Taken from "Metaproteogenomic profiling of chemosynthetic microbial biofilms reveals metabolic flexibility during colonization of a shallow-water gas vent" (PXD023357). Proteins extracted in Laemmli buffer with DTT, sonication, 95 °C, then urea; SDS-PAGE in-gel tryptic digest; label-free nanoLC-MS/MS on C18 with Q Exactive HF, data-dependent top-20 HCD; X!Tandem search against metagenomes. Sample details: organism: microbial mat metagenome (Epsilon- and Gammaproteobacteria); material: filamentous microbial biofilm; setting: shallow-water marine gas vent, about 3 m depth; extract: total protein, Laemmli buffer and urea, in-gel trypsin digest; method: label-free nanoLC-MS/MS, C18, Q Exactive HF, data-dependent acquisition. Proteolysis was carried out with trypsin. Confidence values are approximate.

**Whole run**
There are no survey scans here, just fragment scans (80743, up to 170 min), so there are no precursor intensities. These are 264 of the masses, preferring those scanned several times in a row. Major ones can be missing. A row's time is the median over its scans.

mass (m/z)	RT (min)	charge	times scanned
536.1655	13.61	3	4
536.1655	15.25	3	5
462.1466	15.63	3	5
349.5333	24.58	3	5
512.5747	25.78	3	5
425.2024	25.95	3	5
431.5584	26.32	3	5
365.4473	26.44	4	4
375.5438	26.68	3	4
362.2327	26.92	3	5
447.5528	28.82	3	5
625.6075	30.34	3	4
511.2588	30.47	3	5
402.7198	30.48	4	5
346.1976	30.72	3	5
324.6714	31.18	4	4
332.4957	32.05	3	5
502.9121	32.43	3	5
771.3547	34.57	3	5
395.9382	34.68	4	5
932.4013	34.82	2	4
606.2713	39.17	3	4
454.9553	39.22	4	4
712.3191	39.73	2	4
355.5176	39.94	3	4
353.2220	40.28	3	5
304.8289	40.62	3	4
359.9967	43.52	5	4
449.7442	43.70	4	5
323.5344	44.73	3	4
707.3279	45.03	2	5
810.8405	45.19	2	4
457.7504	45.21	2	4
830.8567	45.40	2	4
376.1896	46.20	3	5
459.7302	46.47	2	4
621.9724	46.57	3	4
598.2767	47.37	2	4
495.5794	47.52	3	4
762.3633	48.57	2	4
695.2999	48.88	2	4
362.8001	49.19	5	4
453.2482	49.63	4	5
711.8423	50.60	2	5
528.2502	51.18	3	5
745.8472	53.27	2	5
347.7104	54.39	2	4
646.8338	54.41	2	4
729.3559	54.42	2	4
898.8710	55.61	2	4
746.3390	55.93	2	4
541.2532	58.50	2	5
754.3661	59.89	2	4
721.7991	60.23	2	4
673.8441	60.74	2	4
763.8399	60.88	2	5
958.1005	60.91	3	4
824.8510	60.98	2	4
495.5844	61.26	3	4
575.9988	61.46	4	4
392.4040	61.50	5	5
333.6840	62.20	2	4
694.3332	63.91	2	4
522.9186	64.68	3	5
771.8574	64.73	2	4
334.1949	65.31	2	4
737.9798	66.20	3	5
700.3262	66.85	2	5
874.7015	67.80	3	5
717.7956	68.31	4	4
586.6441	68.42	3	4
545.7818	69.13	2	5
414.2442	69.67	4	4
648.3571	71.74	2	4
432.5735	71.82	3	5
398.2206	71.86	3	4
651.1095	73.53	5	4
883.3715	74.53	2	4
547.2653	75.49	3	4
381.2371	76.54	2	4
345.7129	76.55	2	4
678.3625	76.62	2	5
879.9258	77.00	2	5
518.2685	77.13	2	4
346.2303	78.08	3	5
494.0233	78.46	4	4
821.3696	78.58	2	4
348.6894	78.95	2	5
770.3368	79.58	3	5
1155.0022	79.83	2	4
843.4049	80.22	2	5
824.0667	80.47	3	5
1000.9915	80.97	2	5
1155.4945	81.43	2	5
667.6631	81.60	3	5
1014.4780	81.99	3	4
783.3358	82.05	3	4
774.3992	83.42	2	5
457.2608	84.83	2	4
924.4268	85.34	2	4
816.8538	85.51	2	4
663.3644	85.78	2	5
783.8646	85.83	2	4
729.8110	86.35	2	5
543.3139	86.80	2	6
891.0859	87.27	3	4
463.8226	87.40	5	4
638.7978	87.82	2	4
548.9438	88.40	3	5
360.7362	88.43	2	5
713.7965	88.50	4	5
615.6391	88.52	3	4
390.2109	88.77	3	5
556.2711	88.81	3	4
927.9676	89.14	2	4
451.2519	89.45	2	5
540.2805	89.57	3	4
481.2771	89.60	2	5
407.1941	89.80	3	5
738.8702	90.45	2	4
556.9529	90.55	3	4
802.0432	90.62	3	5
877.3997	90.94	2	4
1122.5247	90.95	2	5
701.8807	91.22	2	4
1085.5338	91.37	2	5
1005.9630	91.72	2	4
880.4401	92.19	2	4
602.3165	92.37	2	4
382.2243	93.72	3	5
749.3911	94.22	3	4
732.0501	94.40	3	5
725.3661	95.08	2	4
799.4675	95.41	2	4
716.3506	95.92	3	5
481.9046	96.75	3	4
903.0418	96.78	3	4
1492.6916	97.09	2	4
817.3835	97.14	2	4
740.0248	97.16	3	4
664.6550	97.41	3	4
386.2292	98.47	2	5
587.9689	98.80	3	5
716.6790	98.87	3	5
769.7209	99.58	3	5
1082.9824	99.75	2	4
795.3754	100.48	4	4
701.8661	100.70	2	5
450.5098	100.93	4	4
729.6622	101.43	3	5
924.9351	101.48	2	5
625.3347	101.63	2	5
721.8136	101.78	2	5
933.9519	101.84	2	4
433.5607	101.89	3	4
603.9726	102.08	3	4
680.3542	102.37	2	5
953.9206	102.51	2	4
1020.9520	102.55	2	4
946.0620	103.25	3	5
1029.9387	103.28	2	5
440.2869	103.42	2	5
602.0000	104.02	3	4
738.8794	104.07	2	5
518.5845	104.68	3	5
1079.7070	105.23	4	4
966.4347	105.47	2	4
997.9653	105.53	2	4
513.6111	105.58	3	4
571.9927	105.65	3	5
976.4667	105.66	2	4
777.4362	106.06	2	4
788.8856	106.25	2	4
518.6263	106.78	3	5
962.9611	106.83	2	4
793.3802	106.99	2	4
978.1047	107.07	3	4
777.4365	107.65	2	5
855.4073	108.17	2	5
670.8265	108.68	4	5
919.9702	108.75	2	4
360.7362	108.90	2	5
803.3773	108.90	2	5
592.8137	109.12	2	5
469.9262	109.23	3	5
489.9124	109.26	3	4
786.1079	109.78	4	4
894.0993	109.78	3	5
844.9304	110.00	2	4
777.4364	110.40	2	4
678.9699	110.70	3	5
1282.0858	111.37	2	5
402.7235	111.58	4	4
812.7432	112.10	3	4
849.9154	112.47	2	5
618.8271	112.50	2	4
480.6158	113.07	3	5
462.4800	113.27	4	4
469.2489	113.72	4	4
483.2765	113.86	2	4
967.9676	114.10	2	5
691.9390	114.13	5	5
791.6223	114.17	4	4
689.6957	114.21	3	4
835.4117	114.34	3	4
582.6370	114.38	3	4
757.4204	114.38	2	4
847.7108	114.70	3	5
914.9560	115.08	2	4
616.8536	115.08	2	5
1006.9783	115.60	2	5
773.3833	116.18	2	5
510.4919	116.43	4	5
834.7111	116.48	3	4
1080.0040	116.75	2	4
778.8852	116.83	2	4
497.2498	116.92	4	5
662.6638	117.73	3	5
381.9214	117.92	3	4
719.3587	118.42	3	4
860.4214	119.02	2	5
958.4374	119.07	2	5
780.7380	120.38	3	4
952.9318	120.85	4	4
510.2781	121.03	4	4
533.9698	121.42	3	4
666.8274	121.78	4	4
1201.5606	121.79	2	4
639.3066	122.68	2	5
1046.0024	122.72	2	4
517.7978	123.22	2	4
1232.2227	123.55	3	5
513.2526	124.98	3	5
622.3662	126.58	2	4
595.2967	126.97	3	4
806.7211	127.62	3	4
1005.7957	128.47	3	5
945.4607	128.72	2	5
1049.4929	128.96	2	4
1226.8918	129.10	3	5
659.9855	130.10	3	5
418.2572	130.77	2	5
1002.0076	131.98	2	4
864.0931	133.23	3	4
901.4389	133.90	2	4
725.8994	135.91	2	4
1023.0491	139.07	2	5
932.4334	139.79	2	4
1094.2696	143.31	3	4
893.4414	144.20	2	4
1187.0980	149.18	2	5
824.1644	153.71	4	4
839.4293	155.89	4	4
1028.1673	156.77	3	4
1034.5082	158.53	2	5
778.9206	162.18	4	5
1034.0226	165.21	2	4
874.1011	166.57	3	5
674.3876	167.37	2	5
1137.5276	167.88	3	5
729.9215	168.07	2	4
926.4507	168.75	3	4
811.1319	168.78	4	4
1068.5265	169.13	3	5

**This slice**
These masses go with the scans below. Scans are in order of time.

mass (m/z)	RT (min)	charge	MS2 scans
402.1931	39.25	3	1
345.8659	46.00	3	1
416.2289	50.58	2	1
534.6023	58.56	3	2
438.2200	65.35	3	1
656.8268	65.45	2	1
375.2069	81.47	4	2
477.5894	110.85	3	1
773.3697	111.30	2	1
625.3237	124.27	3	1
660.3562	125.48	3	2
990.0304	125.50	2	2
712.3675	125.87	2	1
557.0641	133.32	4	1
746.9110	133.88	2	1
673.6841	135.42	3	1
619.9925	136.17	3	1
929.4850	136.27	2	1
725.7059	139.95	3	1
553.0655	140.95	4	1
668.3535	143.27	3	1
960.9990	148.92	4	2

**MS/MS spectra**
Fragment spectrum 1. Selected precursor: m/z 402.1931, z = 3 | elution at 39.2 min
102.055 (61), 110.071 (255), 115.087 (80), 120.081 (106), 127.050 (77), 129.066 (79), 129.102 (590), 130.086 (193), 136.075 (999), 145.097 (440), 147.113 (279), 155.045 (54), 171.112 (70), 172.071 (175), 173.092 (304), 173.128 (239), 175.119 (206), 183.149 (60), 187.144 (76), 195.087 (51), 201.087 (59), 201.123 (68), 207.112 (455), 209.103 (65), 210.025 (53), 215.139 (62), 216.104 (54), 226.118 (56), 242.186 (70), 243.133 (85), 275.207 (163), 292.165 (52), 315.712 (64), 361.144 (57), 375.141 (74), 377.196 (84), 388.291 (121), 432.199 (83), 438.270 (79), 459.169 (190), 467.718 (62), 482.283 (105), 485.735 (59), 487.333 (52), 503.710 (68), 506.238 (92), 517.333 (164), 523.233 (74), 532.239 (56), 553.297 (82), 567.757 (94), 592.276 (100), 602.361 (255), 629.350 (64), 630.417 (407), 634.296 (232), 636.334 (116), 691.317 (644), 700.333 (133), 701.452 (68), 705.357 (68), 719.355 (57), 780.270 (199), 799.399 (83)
Annotated peaks: y1 +K at 147.113, y2 +K at 275.207, y3 +Y at 438.270, y4 +D at 553.297, y5 +M(ox) at 700.333, y6 +V at 799.399, y8²⁺ +GN at 485.735, y1-H2O at 129.102, y1-NH3 at 130.086, y5-CH4SO at 636.334, a2 at 207.112, imm. Y at 136.075
First choice: AYGNVM(ox)DYKK
Reliability: 0.99

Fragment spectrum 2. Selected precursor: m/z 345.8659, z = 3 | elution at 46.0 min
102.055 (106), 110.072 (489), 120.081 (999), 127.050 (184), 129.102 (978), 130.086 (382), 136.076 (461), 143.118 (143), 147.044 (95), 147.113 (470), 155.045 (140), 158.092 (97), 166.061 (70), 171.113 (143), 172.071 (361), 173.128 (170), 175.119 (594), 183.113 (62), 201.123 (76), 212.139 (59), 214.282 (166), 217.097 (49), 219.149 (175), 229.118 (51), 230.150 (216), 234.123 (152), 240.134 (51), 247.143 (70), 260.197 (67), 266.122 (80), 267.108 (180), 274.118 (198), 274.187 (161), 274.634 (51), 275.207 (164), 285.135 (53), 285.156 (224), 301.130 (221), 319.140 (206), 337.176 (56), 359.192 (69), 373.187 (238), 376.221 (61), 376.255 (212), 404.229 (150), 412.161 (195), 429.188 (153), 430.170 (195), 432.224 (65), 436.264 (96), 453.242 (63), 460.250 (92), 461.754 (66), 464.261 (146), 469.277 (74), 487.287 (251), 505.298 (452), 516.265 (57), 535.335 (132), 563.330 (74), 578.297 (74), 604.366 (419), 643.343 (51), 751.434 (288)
Annotated peaks: y1 +K at 147.113, y2 +K at 275.207, y3 +T at 376.255, y4 +E at 505.298, y5 +V at 604.366, y6 +F at 751.434, y6²⁺ at 376.221, y8²⁺ +GN at 461.754, b2 +IG at 171.113, b3 +N at 285.156, b4 +F at 432.224, y1-H2O at 129.102, y1-NH3 at 130.086, y4-H2O at 487.287, y8-NH3²⁺ at 453.242, a2 at 143.118, a4 at 404.229, int. GNF at 319.140, int. ETK at 359.192, imm. E at 102.055, imm. F at 120.081
First choice: IGNFVETKK
Reliability: 0.99

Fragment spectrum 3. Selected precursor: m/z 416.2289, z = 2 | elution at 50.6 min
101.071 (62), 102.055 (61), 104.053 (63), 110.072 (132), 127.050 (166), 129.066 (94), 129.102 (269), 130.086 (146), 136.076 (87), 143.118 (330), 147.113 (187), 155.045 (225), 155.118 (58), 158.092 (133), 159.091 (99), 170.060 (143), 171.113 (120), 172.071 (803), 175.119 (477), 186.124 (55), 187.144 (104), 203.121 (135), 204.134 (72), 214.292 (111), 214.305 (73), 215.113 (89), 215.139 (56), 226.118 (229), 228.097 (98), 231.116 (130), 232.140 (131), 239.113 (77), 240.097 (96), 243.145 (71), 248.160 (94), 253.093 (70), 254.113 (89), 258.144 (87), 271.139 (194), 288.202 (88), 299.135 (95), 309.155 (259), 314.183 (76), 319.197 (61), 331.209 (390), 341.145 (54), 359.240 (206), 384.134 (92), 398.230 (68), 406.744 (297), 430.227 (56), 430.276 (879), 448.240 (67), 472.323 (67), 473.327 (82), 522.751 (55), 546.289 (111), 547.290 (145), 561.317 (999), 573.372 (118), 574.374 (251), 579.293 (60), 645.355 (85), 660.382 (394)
Annotated peaks: y1 +R at 175.119, y2 +G at 232.140, y3 +V at 331.209, y4 +V at 430.276, y5 +M at 561.317, y6 +V at 660.382, b2 +GN at 172.071, b3 +V at 271.139, y1-NH3 at 158.092, y2-NH3 at 215.113, y3-NH3 at 314.183, b2-NH3 at 155.045, b3-NH3 at 254.113, a3 at 243.145, int. VM-CO at 203.121, int. VM at 231.116, imm. M at 104.053
First choice: GNVMVVGR
Reliability: 0.99

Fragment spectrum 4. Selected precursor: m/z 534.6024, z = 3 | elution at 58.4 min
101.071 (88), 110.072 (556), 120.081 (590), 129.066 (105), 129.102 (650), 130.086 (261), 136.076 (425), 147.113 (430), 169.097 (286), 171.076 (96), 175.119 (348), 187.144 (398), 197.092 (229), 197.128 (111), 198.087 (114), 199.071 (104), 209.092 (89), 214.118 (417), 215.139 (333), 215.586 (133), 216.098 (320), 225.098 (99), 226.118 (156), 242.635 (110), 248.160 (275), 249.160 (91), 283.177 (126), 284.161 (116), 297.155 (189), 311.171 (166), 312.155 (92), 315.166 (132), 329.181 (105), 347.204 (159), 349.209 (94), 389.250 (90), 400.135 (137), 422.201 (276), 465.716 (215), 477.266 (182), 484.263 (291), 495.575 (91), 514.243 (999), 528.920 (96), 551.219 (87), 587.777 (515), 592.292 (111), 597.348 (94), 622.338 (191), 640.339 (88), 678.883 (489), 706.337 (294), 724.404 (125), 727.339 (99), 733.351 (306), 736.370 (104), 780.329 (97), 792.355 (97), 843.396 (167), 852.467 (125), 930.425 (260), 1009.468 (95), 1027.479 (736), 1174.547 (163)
Annotated peaks: y1 +K at 147.113, y2 +T at 248.160, y5 +GTA at 477.266, y6 +D at 592.292, y7 +N at 706.337, y8 +H at 843.396, y8²⁺ at 422.201, y9 +S at 930.425, y9²⁺ at 465.716, y10 +P at 1027.479, y10²⁺ at 514.243, y11 +F at 1174.547, y11²⁺ at 587.777, b2 +VN at 214.118, b3 +T at 315.166, y1-H2O at 129.102, y1-NH3 at 130.086, y10-H2O at 1009.468, b2-NH3 at 197.092, b3-H2O at 297.155, int. TL-CO at 187.144, int. TL-H2O at 197.128, int. NT-H2O at 198.087, int. TL at 215.139, int. NT at 216.098, int. SH at 225.098, int. NTL-H2O at 311.171, int. NTL at 329.181, int. PSHND at 551.219, imm. H at 110.072, imm. F at 120.081
First choice: VNTLFPSHNDGTATK
Reliability: 0.99

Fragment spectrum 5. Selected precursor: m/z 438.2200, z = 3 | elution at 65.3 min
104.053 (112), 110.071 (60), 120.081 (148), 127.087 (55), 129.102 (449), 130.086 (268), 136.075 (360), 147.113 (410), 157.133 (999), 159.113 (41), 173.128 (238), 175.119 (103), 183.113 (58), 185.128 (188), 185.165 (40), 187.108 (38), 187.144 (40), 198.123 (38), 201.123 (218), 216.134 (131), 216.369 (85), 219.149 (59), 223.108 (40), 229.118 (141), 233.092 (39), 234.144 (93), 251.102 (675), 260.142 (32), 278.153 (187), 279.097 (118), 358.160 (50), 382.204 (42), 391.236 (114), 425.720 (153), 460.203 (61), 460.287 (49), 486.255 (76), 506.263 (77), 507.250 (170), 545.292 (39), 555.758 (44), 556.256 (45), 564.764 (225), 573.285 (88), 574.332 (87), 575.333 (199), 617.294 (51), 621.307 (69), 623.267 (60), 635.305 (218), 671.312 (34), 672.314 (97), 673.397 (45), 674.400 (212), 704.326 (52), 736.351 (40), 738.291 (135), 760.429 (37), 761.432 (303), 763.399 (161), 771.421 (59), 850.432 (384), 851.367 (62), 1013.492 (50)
Annotated peaks: y1 +K at 147.113, y2 +M at 278.153, y3 +I at 391.236, y4 +D at 506.263, y5 +E at 635.305, y6 +K at 763.399, y6²⁺ at 382.204, y7 +S at 850.432, y7²⁺ at 425.720, y8 +Y at 1013.492, y8²⁺ at 507.250, y9²⁺ +D at 564.764, y10²⁺ +L at 621.307, b2 +AL at 185.128, y1-H2O at 129.102, y1-NH3 at 130.086, y2-H2O at 260.142, y5-H2O at 617.294, y9-H2O²⁺ at 555.758, y9-NH3²⁺ at 556.256, a2 at 157.133, int. SK-H2O at 198.123, int. LD-CO at 201.123, int. SK at 216.134, int. YS-CO at 223.108, int. LD at 229.118, int. YS-H2O at 233.092, int. YS at 251.102, int. DY at 279.097, int. EDI at 358.160, int. SKED at 460.203, int. KEDI at 486.255, imm. M at 104.053, imm. Y at 136.075
First choice: ALDYSKEDIMK
Reliability: 0.99

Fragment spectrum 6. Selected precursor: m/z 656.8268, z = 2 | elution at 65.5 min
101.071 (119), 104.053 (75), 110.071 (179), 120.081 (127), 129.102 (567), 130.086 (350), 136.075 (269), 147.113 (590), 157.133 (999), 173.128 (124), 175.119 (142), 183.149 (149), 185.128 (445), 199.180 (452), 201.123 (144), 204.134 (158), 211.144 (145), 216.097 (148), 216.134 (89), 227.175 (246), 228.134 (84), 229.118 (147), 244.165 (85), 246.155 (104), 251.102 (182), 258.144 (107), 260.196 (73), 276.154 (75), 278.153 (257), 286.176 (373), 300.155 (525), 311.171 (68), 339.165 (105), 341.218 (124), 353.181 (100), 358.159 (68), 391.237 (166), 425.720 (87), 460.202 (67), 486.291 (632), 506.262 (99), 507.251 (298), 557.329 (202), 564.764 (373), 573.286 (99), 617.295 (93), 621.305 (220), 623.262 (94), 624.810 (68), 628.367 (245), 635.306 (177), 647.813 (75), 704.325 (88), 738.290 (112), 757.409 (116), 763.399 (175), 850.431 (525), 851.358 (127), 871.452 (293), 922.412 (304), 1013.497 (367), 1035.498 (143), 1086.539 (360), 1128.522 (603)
Same neutral mass as scan 5, in a different charge state and at about the same time. The peaks in common include that scan's y5, y6, y7, y7²⁺, y8, y8²⁺, y9²⁺ and y10²⁺.
Annotated peaks: y1 +K at 147.113, y2 +M at 278.153, y3 +I at 391.237, y4 +D at 506.262, y5 +E at 635.306, y6 +K at 763.399, y7 +S at 850.431, y7²⁺ at 425.720, y8 +Y at 1013.497, y8²⁺ at 507.251, y9 +D at 1128.522, y9²⁺ at 564.764, y10²⁺ +L at 621.305, b2 +AL at 185.128, b3 +D at 300.155, b8 at 922.412, b9 +I at 1035.498, y1-H2O at 129.102, y1-NH3 at 130.086, y5-H2O at 617.295, a2 at 157.133, int. LD-CO at 201.123, int. SK at 216.134, int. LD at 229.118, int. YS at 251.102, int. KE at 258.144, int. EDI at 358.159, int. SKED at 460.202, imm. M at 104.053, imm. Y at 136.075
First choice: ALDYSKEDIMK
Reliability: 0.99

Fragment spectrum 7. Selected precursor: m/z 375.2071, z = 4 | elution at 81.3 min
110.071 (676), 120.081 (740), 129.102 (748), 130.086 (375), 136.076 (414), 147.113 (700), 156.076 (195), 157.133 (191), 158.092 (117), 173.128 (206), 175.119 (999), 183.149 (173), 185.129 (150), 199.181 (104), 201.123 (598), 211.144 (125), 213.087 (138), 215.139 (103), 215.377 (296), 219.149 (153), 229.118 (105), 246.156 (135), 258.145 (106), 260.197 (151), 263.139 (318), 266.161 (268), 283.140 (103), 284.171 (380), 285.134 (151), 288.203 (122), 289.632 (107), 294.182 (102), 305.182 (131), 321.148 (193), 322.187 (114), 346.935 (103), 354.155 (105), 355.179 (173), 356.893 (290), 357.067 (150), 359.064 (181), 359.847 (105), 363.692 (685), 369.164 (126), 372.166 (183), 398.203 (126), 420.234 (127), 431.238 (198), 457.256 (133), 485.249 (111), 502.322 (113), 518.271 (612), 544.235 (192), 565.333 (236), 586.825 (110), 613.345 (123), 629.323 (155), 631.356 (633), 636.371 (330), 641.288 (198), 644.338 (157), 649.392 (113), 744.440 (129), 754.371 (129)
Annotated peaks: y1 +K at 147.113, y2 +H at 284.171, y3 +F at 431.238, y4 +S at 518.271, y5 +L at 631.356, y6 +I at 744.440, y10²⁺ at 586.825, y11²⁺ +N(deam) at 644.338, y12⁴⁺ +P at 346.935, b2 +LP at 211.144, b7 at 754.371, y1-H2O at 129.102, y1-NH3 at 130.086, y2-H2O at 266.161, y5-H2O at 613.345, a2 at 183.149, int. SFH-H2O at 354.155, int. SFH at 372.166, int. PN(deam)GK at 398.203, int. LSFH at 485.249, int. PN(deam)GKNE at 641.288, imm. H at 110.071, imm. F at 120.081
First choice: LPN(deam)GKNEILSFHK
Reliability: 0.95

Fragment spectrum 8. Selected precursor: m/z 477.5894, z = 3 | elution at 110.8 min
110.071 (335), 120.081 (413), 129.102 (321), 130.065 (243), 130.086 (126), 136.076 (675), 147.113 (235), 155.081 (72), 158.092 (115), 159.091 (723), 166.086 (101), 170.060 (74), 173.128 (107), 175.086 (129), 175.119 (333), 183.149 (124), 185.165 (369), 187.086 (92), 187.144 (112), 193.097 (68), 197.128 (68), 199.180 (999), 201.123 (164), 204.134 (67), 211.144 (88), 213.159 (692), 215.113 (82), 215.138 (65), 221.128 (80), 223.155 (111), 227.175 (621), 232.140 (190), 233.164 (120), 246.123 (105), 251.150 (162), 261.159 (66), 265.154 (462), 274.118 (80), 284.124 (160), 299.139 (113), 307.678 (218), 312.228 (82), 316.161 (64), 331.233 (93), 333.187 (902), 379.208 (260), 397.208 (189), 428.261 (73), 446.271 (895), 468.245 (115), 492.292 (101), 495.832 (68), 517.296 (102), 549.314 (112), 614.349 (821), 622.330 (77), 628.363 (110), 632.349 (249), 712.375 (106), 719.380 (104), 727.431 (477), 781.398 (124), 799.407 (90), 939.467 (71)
Annotated peaks: y1 +R at 175.119, y2 +G at 232.140, y3 +T at 333.187, y4 +L at 446.271, y5 +W at 632.349, y6 +S at 719.380, y8 +GY at 939.467, y10³⁺ +HL at 397.208, b3 +IQH at 379.208, b4 +L at 492.292, b5 +G at 549.314, b6 +Y at 712.375, b7 +S at 799.407, y1-NH3 at 158.092, y2-NH3 at 215.113, y3-NH3 at 316.161, y4-H2O at 428.261, b7-H2O at 781.398, int. LT-CO at 187.144, int. LT-H2O at 197.128, int. LT at 215.138, int. HL-CO at 223.155, int. SW-CO at 246.123, int. HL at 251.150, int. SW at 274.118, imm. H at 110.071, imm. Y at 136.076, imm. W at 159.091
First choice: IQHLGYSWLTGR
Reliability: 0.99

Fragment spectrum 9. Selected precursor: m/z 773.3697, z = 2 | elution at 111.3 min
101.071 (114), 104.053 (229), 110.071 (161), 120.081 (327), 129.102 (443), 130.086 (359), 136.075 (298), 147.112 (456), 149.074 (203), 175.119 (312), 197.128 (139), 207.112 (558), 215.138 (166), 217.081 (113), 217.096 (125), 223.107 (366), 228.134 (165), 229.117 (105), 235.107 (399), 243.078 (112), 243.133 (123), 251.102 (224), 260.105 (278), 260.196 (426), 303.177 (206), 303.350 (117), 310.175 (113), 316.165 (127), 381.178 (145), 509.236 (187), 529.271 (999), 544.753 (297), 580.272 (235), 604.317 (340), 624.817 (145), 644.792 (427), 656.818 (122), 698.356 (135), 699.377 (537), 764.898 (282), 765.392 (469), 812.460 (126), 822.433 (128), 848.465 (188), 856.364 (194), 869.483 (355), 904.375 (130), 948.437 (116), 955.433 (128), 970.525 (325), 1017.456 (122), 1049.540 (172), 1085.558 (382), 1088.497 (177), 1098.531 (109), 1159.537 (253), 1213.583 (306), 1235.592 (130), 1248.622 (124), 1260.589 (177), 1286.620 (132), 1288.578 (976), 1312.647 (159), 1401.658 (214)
Annotated peaks: y1 +K at 147.112, y3 +M(ox)S at 381.178, y4 +Q at 509.236, y7 +SLL at 822.433, y11 at 1286.620, b2 +MQ at 260.105, y1-H2O at 129.102, y1-NH3 at 130.086, b2-NH3 at 243.078, imm. Q at 101.071, imm. M at 104.053, imm. F at 120.081
First choice: MQESTFSLLQM(ox)SK
Reliability: 0.90

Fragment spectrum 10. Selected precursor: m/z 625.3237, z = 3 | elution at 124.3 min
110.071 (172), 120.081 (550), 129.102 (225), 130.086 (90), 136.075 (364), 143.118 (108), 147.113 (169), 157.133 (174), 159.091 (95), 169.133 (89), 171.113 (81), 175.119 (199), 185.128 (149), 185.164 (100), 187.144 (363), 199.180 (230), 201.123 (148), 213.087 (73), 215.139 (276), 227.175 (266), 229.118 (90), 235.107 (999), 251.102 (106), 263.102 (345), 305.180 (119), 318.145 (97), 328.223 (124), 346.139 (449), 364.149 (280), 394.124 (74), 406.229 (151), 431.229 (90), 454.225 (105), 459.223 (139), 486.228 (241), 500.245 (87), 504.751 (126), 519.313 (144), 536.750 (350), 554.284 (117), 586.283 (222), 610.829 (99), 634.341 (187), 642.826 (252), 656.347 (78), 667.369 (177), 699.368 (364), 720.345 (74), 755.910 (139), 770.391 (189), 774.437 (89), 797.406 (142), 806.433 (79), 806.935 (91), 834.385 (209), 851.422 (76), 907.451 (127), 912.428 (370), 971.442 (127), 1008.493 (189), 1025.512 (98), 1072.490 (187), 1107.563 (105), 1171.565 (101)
Annotated peaks: y1 +R at 175.119, y6 at 720.345, y7 +N at 834.385, y8 +H at 971.442, y8²⁺ at 486.228, y9 +T at 1072.490, y9²⁺ at 536.750, y10 +V at 1171.565, y10²⁺ at 586.283, y11²⁺ +I at 642.826, y12²⁺ +L at 699.368, y13²⁺ +I at 755.910, y14²⁺ +T at 806.433, b2 +DF at 263.102, b3 +T at 364.149, y6-CH4SO at 656.347, y7-CH4SO at 770.391, y8-CH4SO at 907.451, y8-CH4SO²⁺ at 454.225, y9-CH4SO at 1008.493, y9-CH4SO²⁺ at 504.751, y10-CH4SO at 1107.563, y10-CH4SO²⁺ at 554.284, y11-CH4SO²⁺ at 610.829, y12-CH4SO²⁺ at 667.369, y14-CH4SO²⁺ at 774.437, b3-H2O at 346.139, b4-H2O at 459.223, a2 at 235.107, int. TI-CO at 187.144, int. IL-CO at 199.180, int. VT at 201.123, int. TI at 215.139, int. IL at 227.175, int. TIL at 328.223, imm. H at 110.071, imm. F at 120.081, y14²⁺+i at 806.935
First choice: DFTILIVTHNM(ox)QQAAR
Reliability: 0.99

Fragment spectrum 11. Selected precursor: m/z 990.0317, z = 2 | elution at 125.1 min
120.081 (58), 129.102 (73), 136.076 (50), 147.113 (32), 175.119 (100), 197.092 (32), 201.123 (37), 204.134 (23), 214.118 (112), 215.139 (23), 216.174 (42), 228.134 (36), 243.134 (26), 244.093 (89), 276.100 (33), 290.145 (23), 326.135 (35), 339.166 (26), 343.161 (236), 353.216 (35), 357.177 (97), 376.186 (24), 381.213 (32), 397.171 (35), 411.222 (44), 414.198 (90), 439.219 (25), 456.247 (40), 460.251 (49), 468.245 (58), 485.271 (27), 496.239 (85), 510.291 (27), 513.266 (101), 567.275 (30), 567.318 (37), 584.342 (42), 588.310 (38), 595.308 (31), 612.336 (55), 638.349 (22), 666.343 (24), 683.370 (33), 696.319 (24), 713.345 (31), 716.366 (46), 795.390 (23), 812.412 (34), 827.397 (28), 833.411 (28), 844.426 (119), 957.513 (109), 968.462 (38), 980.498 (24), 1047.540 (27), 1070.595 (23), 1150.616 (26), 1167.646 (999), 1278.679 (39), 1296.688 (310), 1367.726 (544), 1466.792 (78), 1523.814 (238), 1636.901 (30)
Annotated peaks: y1 +R at 175.119, y2 +D at 290.145, y4 +GL at 460.251, y5 +Q at 588.310, y6 +Q at 716.366, y7 +Q at 844.426, y8 +I at 957.513, y9 +I at 1070.595, y10 +P at 1167.646, y11 +E at 1296.688, y12 +A at 1367.726, y13 +V at 1466.792, y14 +G at 1523.814, y15 +L at 1636.901, b2 +VN at 214.118, b3 +E at 343.161, b4 +L at 456.247, b5 +G at 513.266, b6 +V at 612.336, b7 +A at 683.370, b8 +E at 812.412, y7-NH3 at 827.397, y10-NH3 at 1150.616, y11-H2O at 1278.679, b2-NH3 at 197.092, b3-NH3 at 326.135, b4-NH3 at 439.219, b5-NH3 at 496.239, b6-NH3 at 595.308, b7-NH3 at 666.343, b8-NH3 at 795.390, a5 at 485.271, a6 at 584.342, int. EL-CO at 215.139, int. GVA at 228.134, int. EL at 243.134, int. NE at 244.093, int. NEL-H2O at 339.166, int. NEL at 357.177, int. AEPI at 411.222, int. NELG at 414.198
First choice: VNELGVAEPIIQQQGLDR
Reliability: 0.98

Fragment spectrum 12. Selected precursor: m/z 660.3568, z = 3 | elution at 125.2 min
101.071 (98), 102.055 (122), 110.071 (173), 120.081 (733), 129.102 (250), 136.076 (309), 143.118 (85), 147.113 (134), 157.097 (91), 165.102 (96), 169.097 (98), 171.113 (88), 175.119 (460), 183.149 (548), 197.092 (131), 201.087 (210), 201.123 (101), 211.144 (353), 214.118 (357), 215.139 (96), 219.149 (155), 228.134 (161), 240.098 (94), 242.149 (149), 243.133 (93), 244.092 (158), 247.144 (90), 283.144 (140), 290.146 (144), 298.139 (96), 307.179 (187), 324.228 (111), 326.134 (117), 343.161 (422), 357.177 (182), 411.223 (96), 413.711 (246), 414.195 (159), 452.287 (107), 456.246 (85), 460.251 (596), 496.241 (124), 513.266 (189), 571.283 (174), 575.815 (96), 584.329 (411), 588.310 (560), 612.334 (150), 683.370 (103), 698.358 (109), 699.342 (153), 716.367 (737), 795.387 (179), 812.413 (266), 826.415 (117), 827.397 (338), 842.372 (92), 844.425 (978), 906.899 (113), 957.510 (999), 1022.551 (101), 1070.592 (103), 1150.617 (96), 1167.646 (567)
The same neutral mass as scan 11, in a different charge state and at about the same time. Shared peaks include that scan's y2, y4, y5, y6, y7, y8, y9 and y10.
Annotated peaks: y1 +R at 175.119, y2 +D at 290.146, y4 +GL at 460.251, y5 +Q at 588.310, y6 +Q at 716.367, y7 +Q at 844.425, y8 +I at 957.510, y9 +I at 1070.592, y10 +P at 1167.646, y10²⁺ at 584.329, b2 +VN at 214.118, b3 +E at 343.161, b4 +L at 456.246, b5 +G at 513.266, b6 +V at 612.334, b7 +A at 683.370, b8 +E at 812.413, b10 +PI at 1022.551, y5-NH3 at 571.283, y6-H2O at 698.358, y6-NH3 at 699.342, y7-H2O at 826.415, y7-NH3 at 827.397, y7-H2O²⁺ at 413.711, y10-NH3 at 1150.617, y10-NH3²⁺ at 575.815, b2-NH3 at 197.092, b3-NH3 at 326.134, b5-NH3 at 496.241, b8-NH3 at 795.387, int. GV-CO at 129.102, int. LG-CO at 143.118, int. GV at 157.097, int. LG at 171.113, int. PI-CO at 183.149, int. AE at 201.087, int. PI at 211.144, int. EL-CO at 215.139, int. GVA at 228.134, int. IQ at 242.149, int. EL at 243.133, int. NE at 244.092, int. AEP at 298.139, int. PII at 324.228, int. NEL at 357.177, int. AEPI at 411.223, int. NELG at 414.195, int. PIIQ at 452.287, imm. Q at 101.071, imm. E at 102.055
First choice: VNELGVAEPIIQQQGLDR
Reliability: 0.99

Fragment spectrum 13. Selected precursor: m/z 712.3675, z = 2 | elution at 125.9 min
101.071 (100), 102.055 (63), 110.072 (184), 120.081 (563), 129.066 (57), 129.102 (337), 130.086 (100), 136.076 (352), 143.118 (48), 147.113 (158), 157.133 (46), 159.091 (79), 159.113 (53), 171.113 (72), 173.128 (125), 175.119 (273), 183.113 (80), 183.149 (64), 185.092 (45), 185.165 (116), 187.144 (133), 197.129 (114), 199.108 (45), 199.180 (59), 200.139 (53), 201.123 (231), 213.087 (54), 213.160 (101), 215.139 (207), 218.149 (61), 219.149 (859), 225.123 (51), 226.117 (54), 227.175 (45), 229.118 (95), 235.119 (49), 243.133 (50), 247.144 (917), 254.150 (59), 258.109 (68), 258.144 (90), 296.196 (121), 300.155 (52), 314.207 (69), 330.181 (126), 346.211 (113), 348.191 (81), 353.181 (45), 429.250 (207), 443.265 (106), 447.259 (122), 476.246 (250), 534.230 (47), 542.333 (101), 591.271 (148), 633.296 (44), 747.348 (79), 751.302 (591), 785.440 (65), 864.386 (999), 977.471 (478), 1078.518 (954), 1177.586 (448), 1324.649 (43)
Annotated peaks: y1 +R at 175.119, y4 +TAE at 476.246, y5 +D at 591.271, y6 +C(cam) at 751.302, y7 +L at 864.386, y8 +I at 977.471, y9 +T at 1078.518, y10 +V at 1177.586, y11 +F at 1324.649, b2 +VF at 247.144, b3 +V at 346.211, b4 +T at 447.259, b4-H2O at 429.250, b5-H2O at 542.333, a2 at 219.149, int. VT-CO at 173.128, int. VT-H2O at 183.113, int. TI-CO at 187.144, int. TI-H2O at 197.129, int. IL-CO at 199.180, int. VT at 201.123, int. TI at 215.139, int. IL at 227.175, int. VTI-H2O at 296.196, int. VTI at 314.207, int. FVT-H2O at 330.181, int. FVT at 348.191, imm. E at 102.055, imm. F at 120.081
First choice: VFVTILC(cam)DTAER
Reliability: 0.99

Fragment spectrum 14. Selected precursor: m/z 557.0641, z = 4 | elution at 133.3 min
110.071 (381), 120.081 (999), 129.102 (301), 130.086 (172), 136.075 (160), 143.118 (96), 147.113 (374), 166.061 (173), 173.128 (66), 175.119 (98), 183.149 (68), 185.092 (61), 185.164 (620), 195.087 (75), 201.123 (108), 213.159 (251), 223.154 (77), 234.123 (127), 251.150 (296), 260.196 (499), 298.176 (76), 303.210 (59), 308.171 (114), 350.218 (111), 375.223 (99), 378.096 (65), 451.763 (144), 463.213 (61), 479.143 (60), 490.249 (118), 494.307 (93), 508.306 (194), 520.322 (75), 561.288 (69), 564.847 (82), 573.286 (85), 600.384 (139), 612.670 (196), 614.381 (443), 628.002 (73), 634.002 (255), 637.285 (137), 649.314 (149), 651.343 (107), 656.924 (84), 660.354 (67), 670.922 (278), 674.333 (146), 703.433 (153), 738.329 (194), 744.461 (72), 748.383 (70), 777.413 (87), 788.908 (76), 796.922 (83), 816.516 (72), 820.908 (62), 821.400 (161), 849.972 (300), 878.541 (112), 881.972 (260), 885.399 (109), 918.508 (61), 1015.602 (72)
Annotated peaks: y1 +K at 147.113, y2 +L at 260.196, y3 +D at 375.223, y4 +D at 490.249, y5 +M(ox) at 637.285, y6 +T at 738.329, y7 +F at 885.399, y13²⁺ at 796.922, y15²⁺ +GL at 881.972, y16³⁺ +H at 634.002, b2 +LV at 213.159, b5 +IHG at 520.322, b11²⁺ at 614.381, b12²⁺ +I at 670.922, b13²⁺ +F at 744.461, y1-H2O at 129.102, y1-NH3 at 130.086, y5-CH4SO at 573.286, y6-CH4SO at 674.333, y7-CH4SO at 821.400, y15-CH4SO²⁺ at 849.972, a2 at 185.164, int. HG at 195.087, int. IH-CO at 223.154, int. IH at 251.150, int. IHG at 308.171, int. VIH at 350.218, int. M(ox)DD at 378.096, int. TM(ox)DD at 479.143, imm. H at 110.071, imm. F at 120.081
First choice: LVIHGLVERPLIFTM(ox)DDLK
Reliability: 0.99

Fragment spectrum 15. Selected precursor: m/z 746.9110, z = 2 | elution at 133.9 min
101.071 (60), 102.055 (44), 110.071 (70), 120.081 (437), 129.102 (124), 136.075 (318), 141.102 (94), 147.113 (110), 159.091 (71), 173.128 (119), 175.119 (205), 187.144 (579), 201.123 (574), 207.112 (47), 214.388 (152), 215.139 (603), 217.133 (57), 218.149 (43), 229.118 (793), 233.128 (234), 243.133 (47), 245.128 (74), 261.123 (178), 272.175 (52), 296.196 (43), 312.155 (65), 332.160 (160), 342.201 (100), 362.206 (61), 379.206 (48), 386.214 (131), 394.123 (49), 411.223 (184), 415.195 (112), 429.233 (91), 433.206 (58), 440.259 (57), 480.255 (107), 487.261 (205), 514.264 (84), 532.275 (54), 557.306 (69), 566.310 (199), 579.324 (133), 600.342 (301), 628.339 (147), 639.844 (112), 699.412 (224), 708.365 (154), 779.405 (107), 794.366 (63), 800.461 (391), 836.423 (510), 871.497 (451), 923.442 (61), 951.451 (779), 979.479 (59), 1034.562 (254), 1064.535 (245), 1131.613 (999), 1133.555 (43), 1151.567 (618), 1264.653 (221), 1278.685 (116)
Annotated peaks: y1 +R at 175.119, y3 +PN at 386.214, y4 +T at 487.261, y5 +I at 600.342, y6 +V at 699.412, y7 +T at 800.461, y8 +A at 871.497, y9 +Y at 1034.562, y10 +P at 1131.613, y10²⁺ at 566.310, y11 +F at 1278.685, y11²⁺ at 639.844, b2 +TL at 215.139, b3 +F at 362.206, y10-H2O²⁺ at 557.306, a2 at 187.144, int. TV-CO at 173.128, int. TV at 201.123, int. FP-CO at 217.133, int. PY-CO at 233.128, int. FP at 245.128, int. PY at 261.123, int. PYA at 332.160, int. PYAT at 433.206, int. PYATV at 532.275, imm. F at 120.081, imm. Y at 136.075
First choice: TLFPYATVITPNR
Reliability: 0.55
Competing matches: TLFPYATLVTPNR (0.40)

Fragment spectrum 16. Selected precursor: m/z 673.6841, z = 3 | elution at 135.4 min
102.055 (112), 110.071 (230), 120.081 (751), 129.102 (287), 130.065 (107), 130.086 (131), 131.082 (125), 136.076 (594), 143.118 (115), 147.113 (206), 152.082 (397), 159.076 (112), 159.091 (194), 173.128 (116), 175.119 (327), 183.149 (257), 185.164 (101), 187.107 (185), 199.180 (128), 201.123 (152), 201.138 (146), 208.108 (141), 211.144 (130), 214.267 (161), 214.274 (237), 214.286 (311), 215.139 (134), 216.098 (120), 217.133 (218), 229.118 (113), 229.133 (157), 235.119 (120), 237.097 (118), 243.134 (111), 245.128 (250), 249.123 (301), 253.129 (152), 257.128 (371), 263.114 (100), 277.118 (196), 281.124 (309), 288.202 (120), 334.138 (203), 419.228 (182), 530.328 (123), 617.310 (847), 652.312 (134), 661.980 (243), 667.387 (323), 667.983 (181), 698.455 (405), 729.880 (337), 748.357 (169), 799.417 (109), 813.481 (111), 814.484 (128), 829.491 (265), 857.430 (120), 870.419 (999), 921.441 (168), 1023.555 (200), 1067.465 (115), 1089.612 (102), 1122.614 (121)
Annotated peaks: y1 +R at 175.119, y2 +L at 288.202, y4 +LE at 530.328, y5 +H at 667.387, y9 at 1122.614, b2 +FP at 245.128, a2 at 217.133, imm. E at 102.055, imm. H at 110.071, imm. F at 120.081, imm. Y at 136.076
First choice: FPLYGM(ox)ATIDNIHLELR
Reliability: 0.90

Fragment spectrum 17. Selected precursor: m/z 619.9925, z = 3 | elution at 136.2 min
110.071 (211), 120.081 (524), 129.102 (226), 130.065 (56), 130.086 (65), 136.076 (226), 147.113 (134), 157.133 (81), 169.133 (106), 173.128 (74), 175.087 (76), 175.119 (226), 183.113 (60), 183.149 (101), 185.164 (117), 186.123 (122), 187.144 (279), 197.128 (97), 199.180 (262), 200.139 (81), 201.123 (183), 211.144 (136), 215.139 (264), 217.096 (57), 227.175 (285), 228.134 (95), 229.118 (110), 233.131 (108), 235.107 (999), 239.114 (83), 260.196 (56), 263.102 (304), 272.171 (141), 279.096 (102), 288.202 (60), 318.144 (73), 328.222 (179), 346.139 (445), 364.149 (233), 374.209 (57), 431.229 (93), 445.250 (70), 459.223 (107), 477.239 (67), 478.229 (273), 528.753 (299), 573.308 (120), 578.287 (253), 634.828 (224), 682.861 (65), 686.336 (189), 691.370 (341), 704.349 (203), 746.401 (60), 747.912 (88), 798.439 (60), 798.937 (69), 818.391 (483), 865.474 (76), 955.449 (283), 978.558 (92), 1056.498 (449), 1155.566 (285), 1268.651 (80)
Against scan 10, this peptide measures about 15.99 Da lighter. Recurring here: scan 10's b2, b3 and y1. Shifted by that mass, divided by the ion's charge: that scan's y6 to 704.349, y7 to 818.391, y8 to 955.449, y8²⁺ to 478.229, y9 to 1056.498.
Annotated peaks: y1 +R at 175.119, y4 +QAA at 445.250, y5 +Q at 573.308, y6 +M at 704.349, y7 +N at 818.391, y8 +H at 955.449, y8²⁺ at 478.229, y9 +T at 1056.498, y9²⁺ at 528.753, y10 +V at 1155.566, y10²⁺ at 578.287, y11 +I at 1268.651, y11²⁺ at 634.828, y12²⁺ +L at 691.370, y13²⁺ +I at 747.912, y14²⁺ +T at 798.439, b2 +DF at 263.102, b3 +T at 364.149, b4 +I at 477.239, y12-NH3²⁺ at 682.861, b3-H2O at 346.139, b4-H2O at 459.223, a2 at 235.107, int. VT-CO at 173.128, int. VT-H2O at 183.113, int. TI-CO at 187.144, int. TI-H2O at 197.128, int. IL-CO at 199.180, int. VT at 201.123, int. TI at 215.139, int. IL at 227.175, int. TH at 239.114, int. TIL at 328.222, imm. H at 110.071, imm. F at 120.081, y14²⁺+i at 798.937
First choice: DFTILIVTHNMQQAAR
Reliability: 0.99

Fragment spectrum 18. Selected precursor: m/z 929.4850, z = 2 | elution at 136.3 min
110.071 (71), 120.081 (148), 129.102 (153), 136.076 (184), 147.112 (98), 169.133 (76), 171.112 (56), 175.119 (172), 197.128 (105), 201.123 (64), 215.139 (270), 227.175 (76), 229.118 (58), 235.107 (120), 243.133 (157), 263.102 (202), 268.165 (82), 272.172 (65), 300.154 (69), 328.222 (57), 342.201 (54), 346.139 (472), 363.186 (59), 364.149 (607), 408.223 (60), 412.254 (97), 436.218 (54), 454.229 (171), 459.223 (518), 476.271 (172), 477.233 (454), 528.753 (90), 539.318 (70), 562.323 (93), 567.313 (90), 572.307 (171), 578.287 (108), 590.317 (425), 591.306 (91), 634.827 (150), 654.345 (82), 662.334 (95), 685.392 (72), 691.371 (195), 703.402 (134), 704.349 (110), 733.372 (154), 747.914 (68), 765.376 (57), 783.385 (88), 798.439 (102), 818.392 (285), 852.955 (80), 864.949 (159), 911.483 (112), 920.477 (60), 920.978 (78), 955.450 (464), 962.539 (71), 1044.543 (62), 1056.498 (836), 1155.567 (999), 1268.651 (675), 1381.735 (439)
The same neutral mass as scan 17, at another charge and at about the same time. Shared peaks include scan 17's y9²⁺, y10, y10²⁺, y11, y11²⁺, y12²⁺, y13²⁺ and y14²⁺.
Annotated peaks: y1 +R at 175.119, y6 at 704.349, y7 +N at 818.392, y8 +H at 955.450, y9 +T at 1056.498, y9²⁺ at 528.753, y10 +V at 1155.567, y10²⁺ at 578.287, y11 +I at 1268.651, y11²⁺ at 634.827, y12 +L at 1381.735, y12²⁺ at 691.371, y13²⁺ +I at 747.914, y14²⁺ +T at 798.439, b2 +DF at 263.102, b3 +T at 364.149, b4 +I at 477.233, b5 +L at 590.317, b6 +I at 703.402, b3-H2O at 346.139, b4-H2O at 459.223, b5-H2O at 572.307, b6-H2O at 685.392, a2 at 235.107, a5 at 562.323, p-H2O²⁺ at 920.477, p-NH3²⁺ at 920.978, int. TI-H2O at 197.128, int. VT at 201.123, int. TI at 215.139, int. IL at 227.175, int. TIL at 328.222, imm. H at 110.071, imm. F at 120.081
First choice: DFTILIVTHNMQQAAR
Reliability: 0.99

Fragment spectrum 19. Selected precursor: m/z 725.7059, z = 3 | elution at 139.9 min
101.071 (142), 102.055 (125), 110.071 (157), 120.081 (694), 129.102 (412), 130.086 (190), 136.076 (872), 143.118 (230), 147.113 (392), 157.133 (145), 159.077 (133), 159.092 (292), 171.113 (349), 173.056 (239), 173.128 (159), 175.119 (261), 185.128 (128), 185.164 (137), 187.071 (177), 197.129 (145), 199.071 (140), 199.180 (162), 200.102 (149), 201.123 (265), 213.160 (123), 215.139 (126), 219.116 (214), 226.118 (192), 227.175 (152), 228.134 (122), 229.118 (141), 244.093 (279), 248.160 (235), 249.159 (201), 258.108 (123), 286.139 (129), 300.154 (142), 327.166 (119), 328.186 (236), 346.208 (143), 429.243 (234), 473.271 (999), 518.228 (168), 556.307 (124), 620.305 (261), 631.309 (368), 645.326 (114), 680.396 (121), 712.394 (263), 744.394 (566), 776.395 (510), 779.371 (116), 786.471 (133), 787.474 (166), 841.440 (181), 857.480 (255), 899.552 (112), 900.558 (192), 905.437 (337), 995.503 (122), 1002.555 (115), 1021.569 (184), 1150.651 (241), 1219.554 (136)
Annotated peaks: y1 +K at 147.113, y2 +T at 248.160, y4 +PQ at 473.271, y5 +M(ox) at 620.305, y7 +GV at 776.395, y8 +E at 905.437, y11 +DAQ at 1219.554, b5 at 518.228, b6 +L at 631.309, b7 +L at 744.394, b8 +L at 857.480, y1-H2O at 129.102, y1-NH3 at 130.086, y4-H2O²⁺ at 228.134, y5-CH4SO at 556.307, y7-CH4SO at 712.394, y8-CH4SO at 841.440, b7-CH4SO at 680.396, a2 at 219.116, int. VDA at 286.139, int. PQT at 327.166, int. LVD at 328.186, imm. Q at 101.071, imm. E at 102.055
First choice: M(ox)VDGVLLLVDAQEGVM(ox)PQTK
Reliability: 0.99

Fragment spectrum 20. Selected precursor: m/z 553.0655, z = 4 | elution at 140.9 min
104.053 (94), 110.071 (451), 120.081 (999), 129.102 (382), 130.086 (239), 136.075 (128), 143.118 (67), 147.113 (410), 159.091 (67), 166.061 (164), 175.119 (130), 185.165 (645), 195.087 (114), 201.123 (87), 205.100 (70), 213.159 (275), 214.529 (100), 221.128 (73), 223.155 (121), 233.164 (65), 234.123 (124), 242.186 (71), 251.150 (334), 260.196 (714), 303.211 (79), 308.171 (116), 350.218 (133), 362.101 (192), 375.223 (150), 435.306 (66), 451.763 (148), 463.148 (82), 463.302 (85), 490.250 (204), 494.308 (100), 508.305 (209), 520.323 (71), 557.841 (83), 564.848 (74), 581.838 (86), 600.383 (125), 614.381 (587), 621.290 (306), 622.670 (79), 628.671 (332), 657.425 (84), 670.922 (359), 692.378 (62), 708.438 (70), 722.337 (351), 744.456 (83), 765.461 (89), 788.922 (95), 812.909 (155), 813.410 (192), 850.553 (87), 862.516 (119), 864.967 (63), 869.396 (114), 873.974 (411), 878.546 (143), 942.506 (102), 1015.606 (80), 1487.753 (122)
Compared with scan 14, this peptide measures about 15.99 Da lighter. The peaks in common include that scan's b5, b11²⁺, b12²⁺, b13²⁺, y1, y2, y3 and y4. Shifted by that mass, divided by the ion's charge: scan 14's y5 to 621.290, y6 to 722.337, y13²⁺ to 788.922, y15²⁺ to 873.974, y16³⁺ to 628.671.
Annotated peaks: y1 +K at 147.113, y2 +L at 260.196, y3 +D at 375.223, y4 +D at 490.250, y5 +M at 621.290, y6 +T at 722.337, y13²⁺ at 788.922, y15²⁺ +GL at 873.974, y16²⁺ +H at 942.506, y16³⁺ at 628.671, b2 +LV at 213.159, b4 +IH at 463.302, b5 +G at 520.323, b10²⁺ at 557.841, b11²⁺ +L at 614.381, b12²⁺ +I at 670.922, b13²⁺ +F at 744.456, y1-H2O at 129.102, y1-NH3 at 130.086, y2-H2O at 242.186, y15-H2O²⁺ at 864.967, a2 at 185.165, a4 at 435.306, int. HG at 195.087, int. IH-CO at 223.155, int. IH at 251.150, int. IHG at 308.171, int. VIH at 350.218, int. MDD at 362.101, int. TMDD at 463.148, imm. M at 104.053, imm. H at 110.071, imm. F at 120.081
First choice: LVIHGLVERPLIFTMDDLK
Reliability: 0.99

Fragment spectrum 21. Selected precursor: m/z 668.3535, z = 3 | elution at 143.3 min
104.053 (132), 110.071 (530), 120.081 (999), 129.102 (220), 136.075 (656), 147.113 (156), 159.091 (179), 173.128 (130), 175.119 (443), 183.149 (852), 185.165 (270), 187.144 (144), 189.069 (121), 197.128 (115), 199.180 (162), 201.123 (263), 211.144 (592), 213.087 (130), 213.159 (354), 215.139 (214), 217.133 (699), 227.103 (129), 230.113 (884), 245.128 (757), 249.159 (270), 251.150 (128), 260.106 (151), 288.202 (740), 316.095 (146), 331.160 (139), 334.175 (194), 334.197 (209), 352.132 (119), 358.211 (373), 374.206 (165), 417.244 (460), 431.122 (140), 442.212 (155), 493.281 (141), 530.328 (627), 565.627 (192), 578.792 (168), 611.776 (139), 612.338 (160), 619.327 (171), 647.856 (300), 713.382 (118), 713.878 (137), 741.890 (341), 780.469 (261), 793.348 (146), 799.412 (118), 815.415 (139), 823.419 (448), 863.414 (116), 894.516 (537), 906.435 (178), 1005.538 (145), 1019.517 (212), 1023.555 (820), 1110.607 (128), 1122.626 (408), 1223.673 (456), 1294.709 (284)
Compared with scan 16, the neutral mass is about 15.99 Da lighter. Shared peaks include scan 16's b2, y1, y2, y4 and y9.
Annotated peaks: y1 +R at 175.119, y2 +L at 288.202, y3 +E at 417.244, y4 +L at 530.328, y5²⁺ +H at 334.197, y6 +I at 780.469, y7 +N at 894.516, y9 +ID at 1122.626, y10 +T at 1223.673, y10²⁺ at 612.338, y11 +A at 1294.709, y11²⁺ at 647.856, y12²⁺ +M at 713.382, y13²⁺ +G at 741.890, y14²⁺ +Y at 823.419, y16³⁺ +PL at 619.327, b2 +FP at 245.128, b3 +L at 358.211, b8-H2O at 863.414, a2 at 217.133, int. PL-CO at 183.149, int. TI-CO at 187.144, int. GM at 189.069, int. TI-H2O at 197.128, int. PL at 211.144, int. TI at 215.139, int. IH at 251.150, int. GMA at 260.106, int. LYG at 334.175, int. YGM at 352.132, int. PLY at 374.206, imm. M at 104.053, imm. H at 110.071, imm. F at 120.081, imm. Y at 136.075, y12²⁺+i at 713.878
First choice: FPLYGMATIDNIHLELR
Reliability: 0.99

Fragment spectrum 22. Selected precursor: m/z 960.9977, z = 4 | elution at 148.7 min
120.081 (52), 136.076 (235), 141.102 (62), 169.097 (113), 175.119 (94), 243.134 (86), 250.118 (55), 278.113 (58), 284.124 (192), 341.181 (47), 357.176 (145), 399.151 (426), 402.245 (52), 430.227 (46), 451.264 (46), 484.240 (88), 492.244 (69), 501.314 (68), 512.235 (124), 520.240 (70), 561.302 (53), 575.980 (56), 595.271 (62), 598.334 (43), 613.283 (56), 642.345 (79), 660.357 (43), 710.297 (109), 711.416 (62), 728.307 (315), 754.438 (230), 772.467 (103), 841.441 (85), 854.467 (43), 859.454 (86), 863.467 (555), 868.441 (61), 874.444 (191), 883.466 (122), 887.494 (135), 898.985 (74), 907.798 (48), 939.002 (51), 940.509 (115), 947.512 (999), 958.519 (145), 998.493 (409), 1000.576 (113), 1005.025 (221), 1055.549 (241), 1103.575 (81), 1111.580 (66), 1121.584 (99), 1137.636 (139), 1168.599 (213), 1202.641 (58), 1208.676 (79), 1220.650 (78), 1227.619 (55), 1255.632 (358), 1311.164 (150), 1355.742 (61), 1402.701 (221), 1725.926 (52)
Annotated peaks: y1 +R at 175.119, y3 +LN at 402.245, y4 +V at 501.314, y7 +ATV at 772.467, y8 +D at 887.494, y9 +L at 1000.576, y10 +H at 1137.636, y11 +A at 1208.676, y12 +F at 1355.742, y16 at 1725.926, y16²⁺ at 863.467, y16³⁺ at 575.980, y17²⁺ +A at 898.985, y18²⁺ +P at 947.512, y19²⁺ +D at 1005.025, y20²⁺ +T at 1055.549, y25²⁺ at 1311.164, y25³⁺ at 874.444, b7 at 660.357, b9 +QA at 859.454, b10 +V at 958.519, b11 +Y at 1121.584, b12 +V at 1220.650, y16-H2O²⁺ at 854.467, y18-NH3²⁺ at 939.002, b4-H2O at 341.181, b7-H2O at 642.345, b9-H2O at 841.441, b10-H2O at 940.509, b11-H2O at 1103.575, b12-H2O at 1202.641, int. PA-CO at 141.102, int. PA at 169.097, int. PAD at 284.124, int. PADD at 399.151, int. TSIQ at 430.227, int. PADDL at 512.235, int. PADDLT at 613.283, imm. F at 120.081, imm. Y at 136.076
First choice: TGSITSIQAVYVPADDLTDPAPATTFAHLDATVVLNR
Reliability: 0.99

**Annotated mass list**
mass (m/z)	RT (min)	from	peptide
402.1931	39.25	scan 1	AYGNVM(ox)DYKK
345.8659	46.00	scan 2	IGNFVETKK
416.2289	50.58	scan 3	GNVMVVGR
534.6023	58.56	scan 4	VNTLFPSHNDGTATK
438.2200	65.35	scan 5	ALDYSKEDIMK
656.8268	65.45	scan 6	ALDYSKEDIMK
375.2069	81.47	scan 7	LPN(deam)GKNEILSFHK
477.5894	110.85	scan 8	IQHLGYSWLTGR
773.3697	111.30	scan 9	MQESTFSLLQM(ox)SK
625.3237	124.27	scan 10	DFTILIVTHNM(ox)QQAAR
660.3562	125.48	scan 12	VNELGVAEPIIQQQGLDR
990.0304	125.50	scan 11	VNELGVAEPIIQQQGLDR
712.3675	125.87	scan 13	VFVTILC(cam)DTAER
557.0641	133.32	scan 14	LVIHGLVERPLIFTM(ox)DDLK
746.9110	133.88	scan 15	TLFPYATVITPNR (uncertain)
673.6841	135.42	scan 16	FPLYGM(ox)ATIDNIHLELR
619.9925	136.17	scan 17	DFTILIVTHNMQQAAR
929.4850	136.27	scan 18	DFTILIVTHNMQQAAR
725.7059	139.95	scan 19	M(ox)VDGVLLLVDAQEGVM(ox)PQTK
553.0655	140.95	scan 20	LVIHGLVERPLIFTMDDLK
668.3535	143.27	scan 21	FPLYGMATIDNIHLELR
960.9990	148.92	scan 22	TGSITSIQAVYVPADDLTDPAPATTFAHLDATVVLNR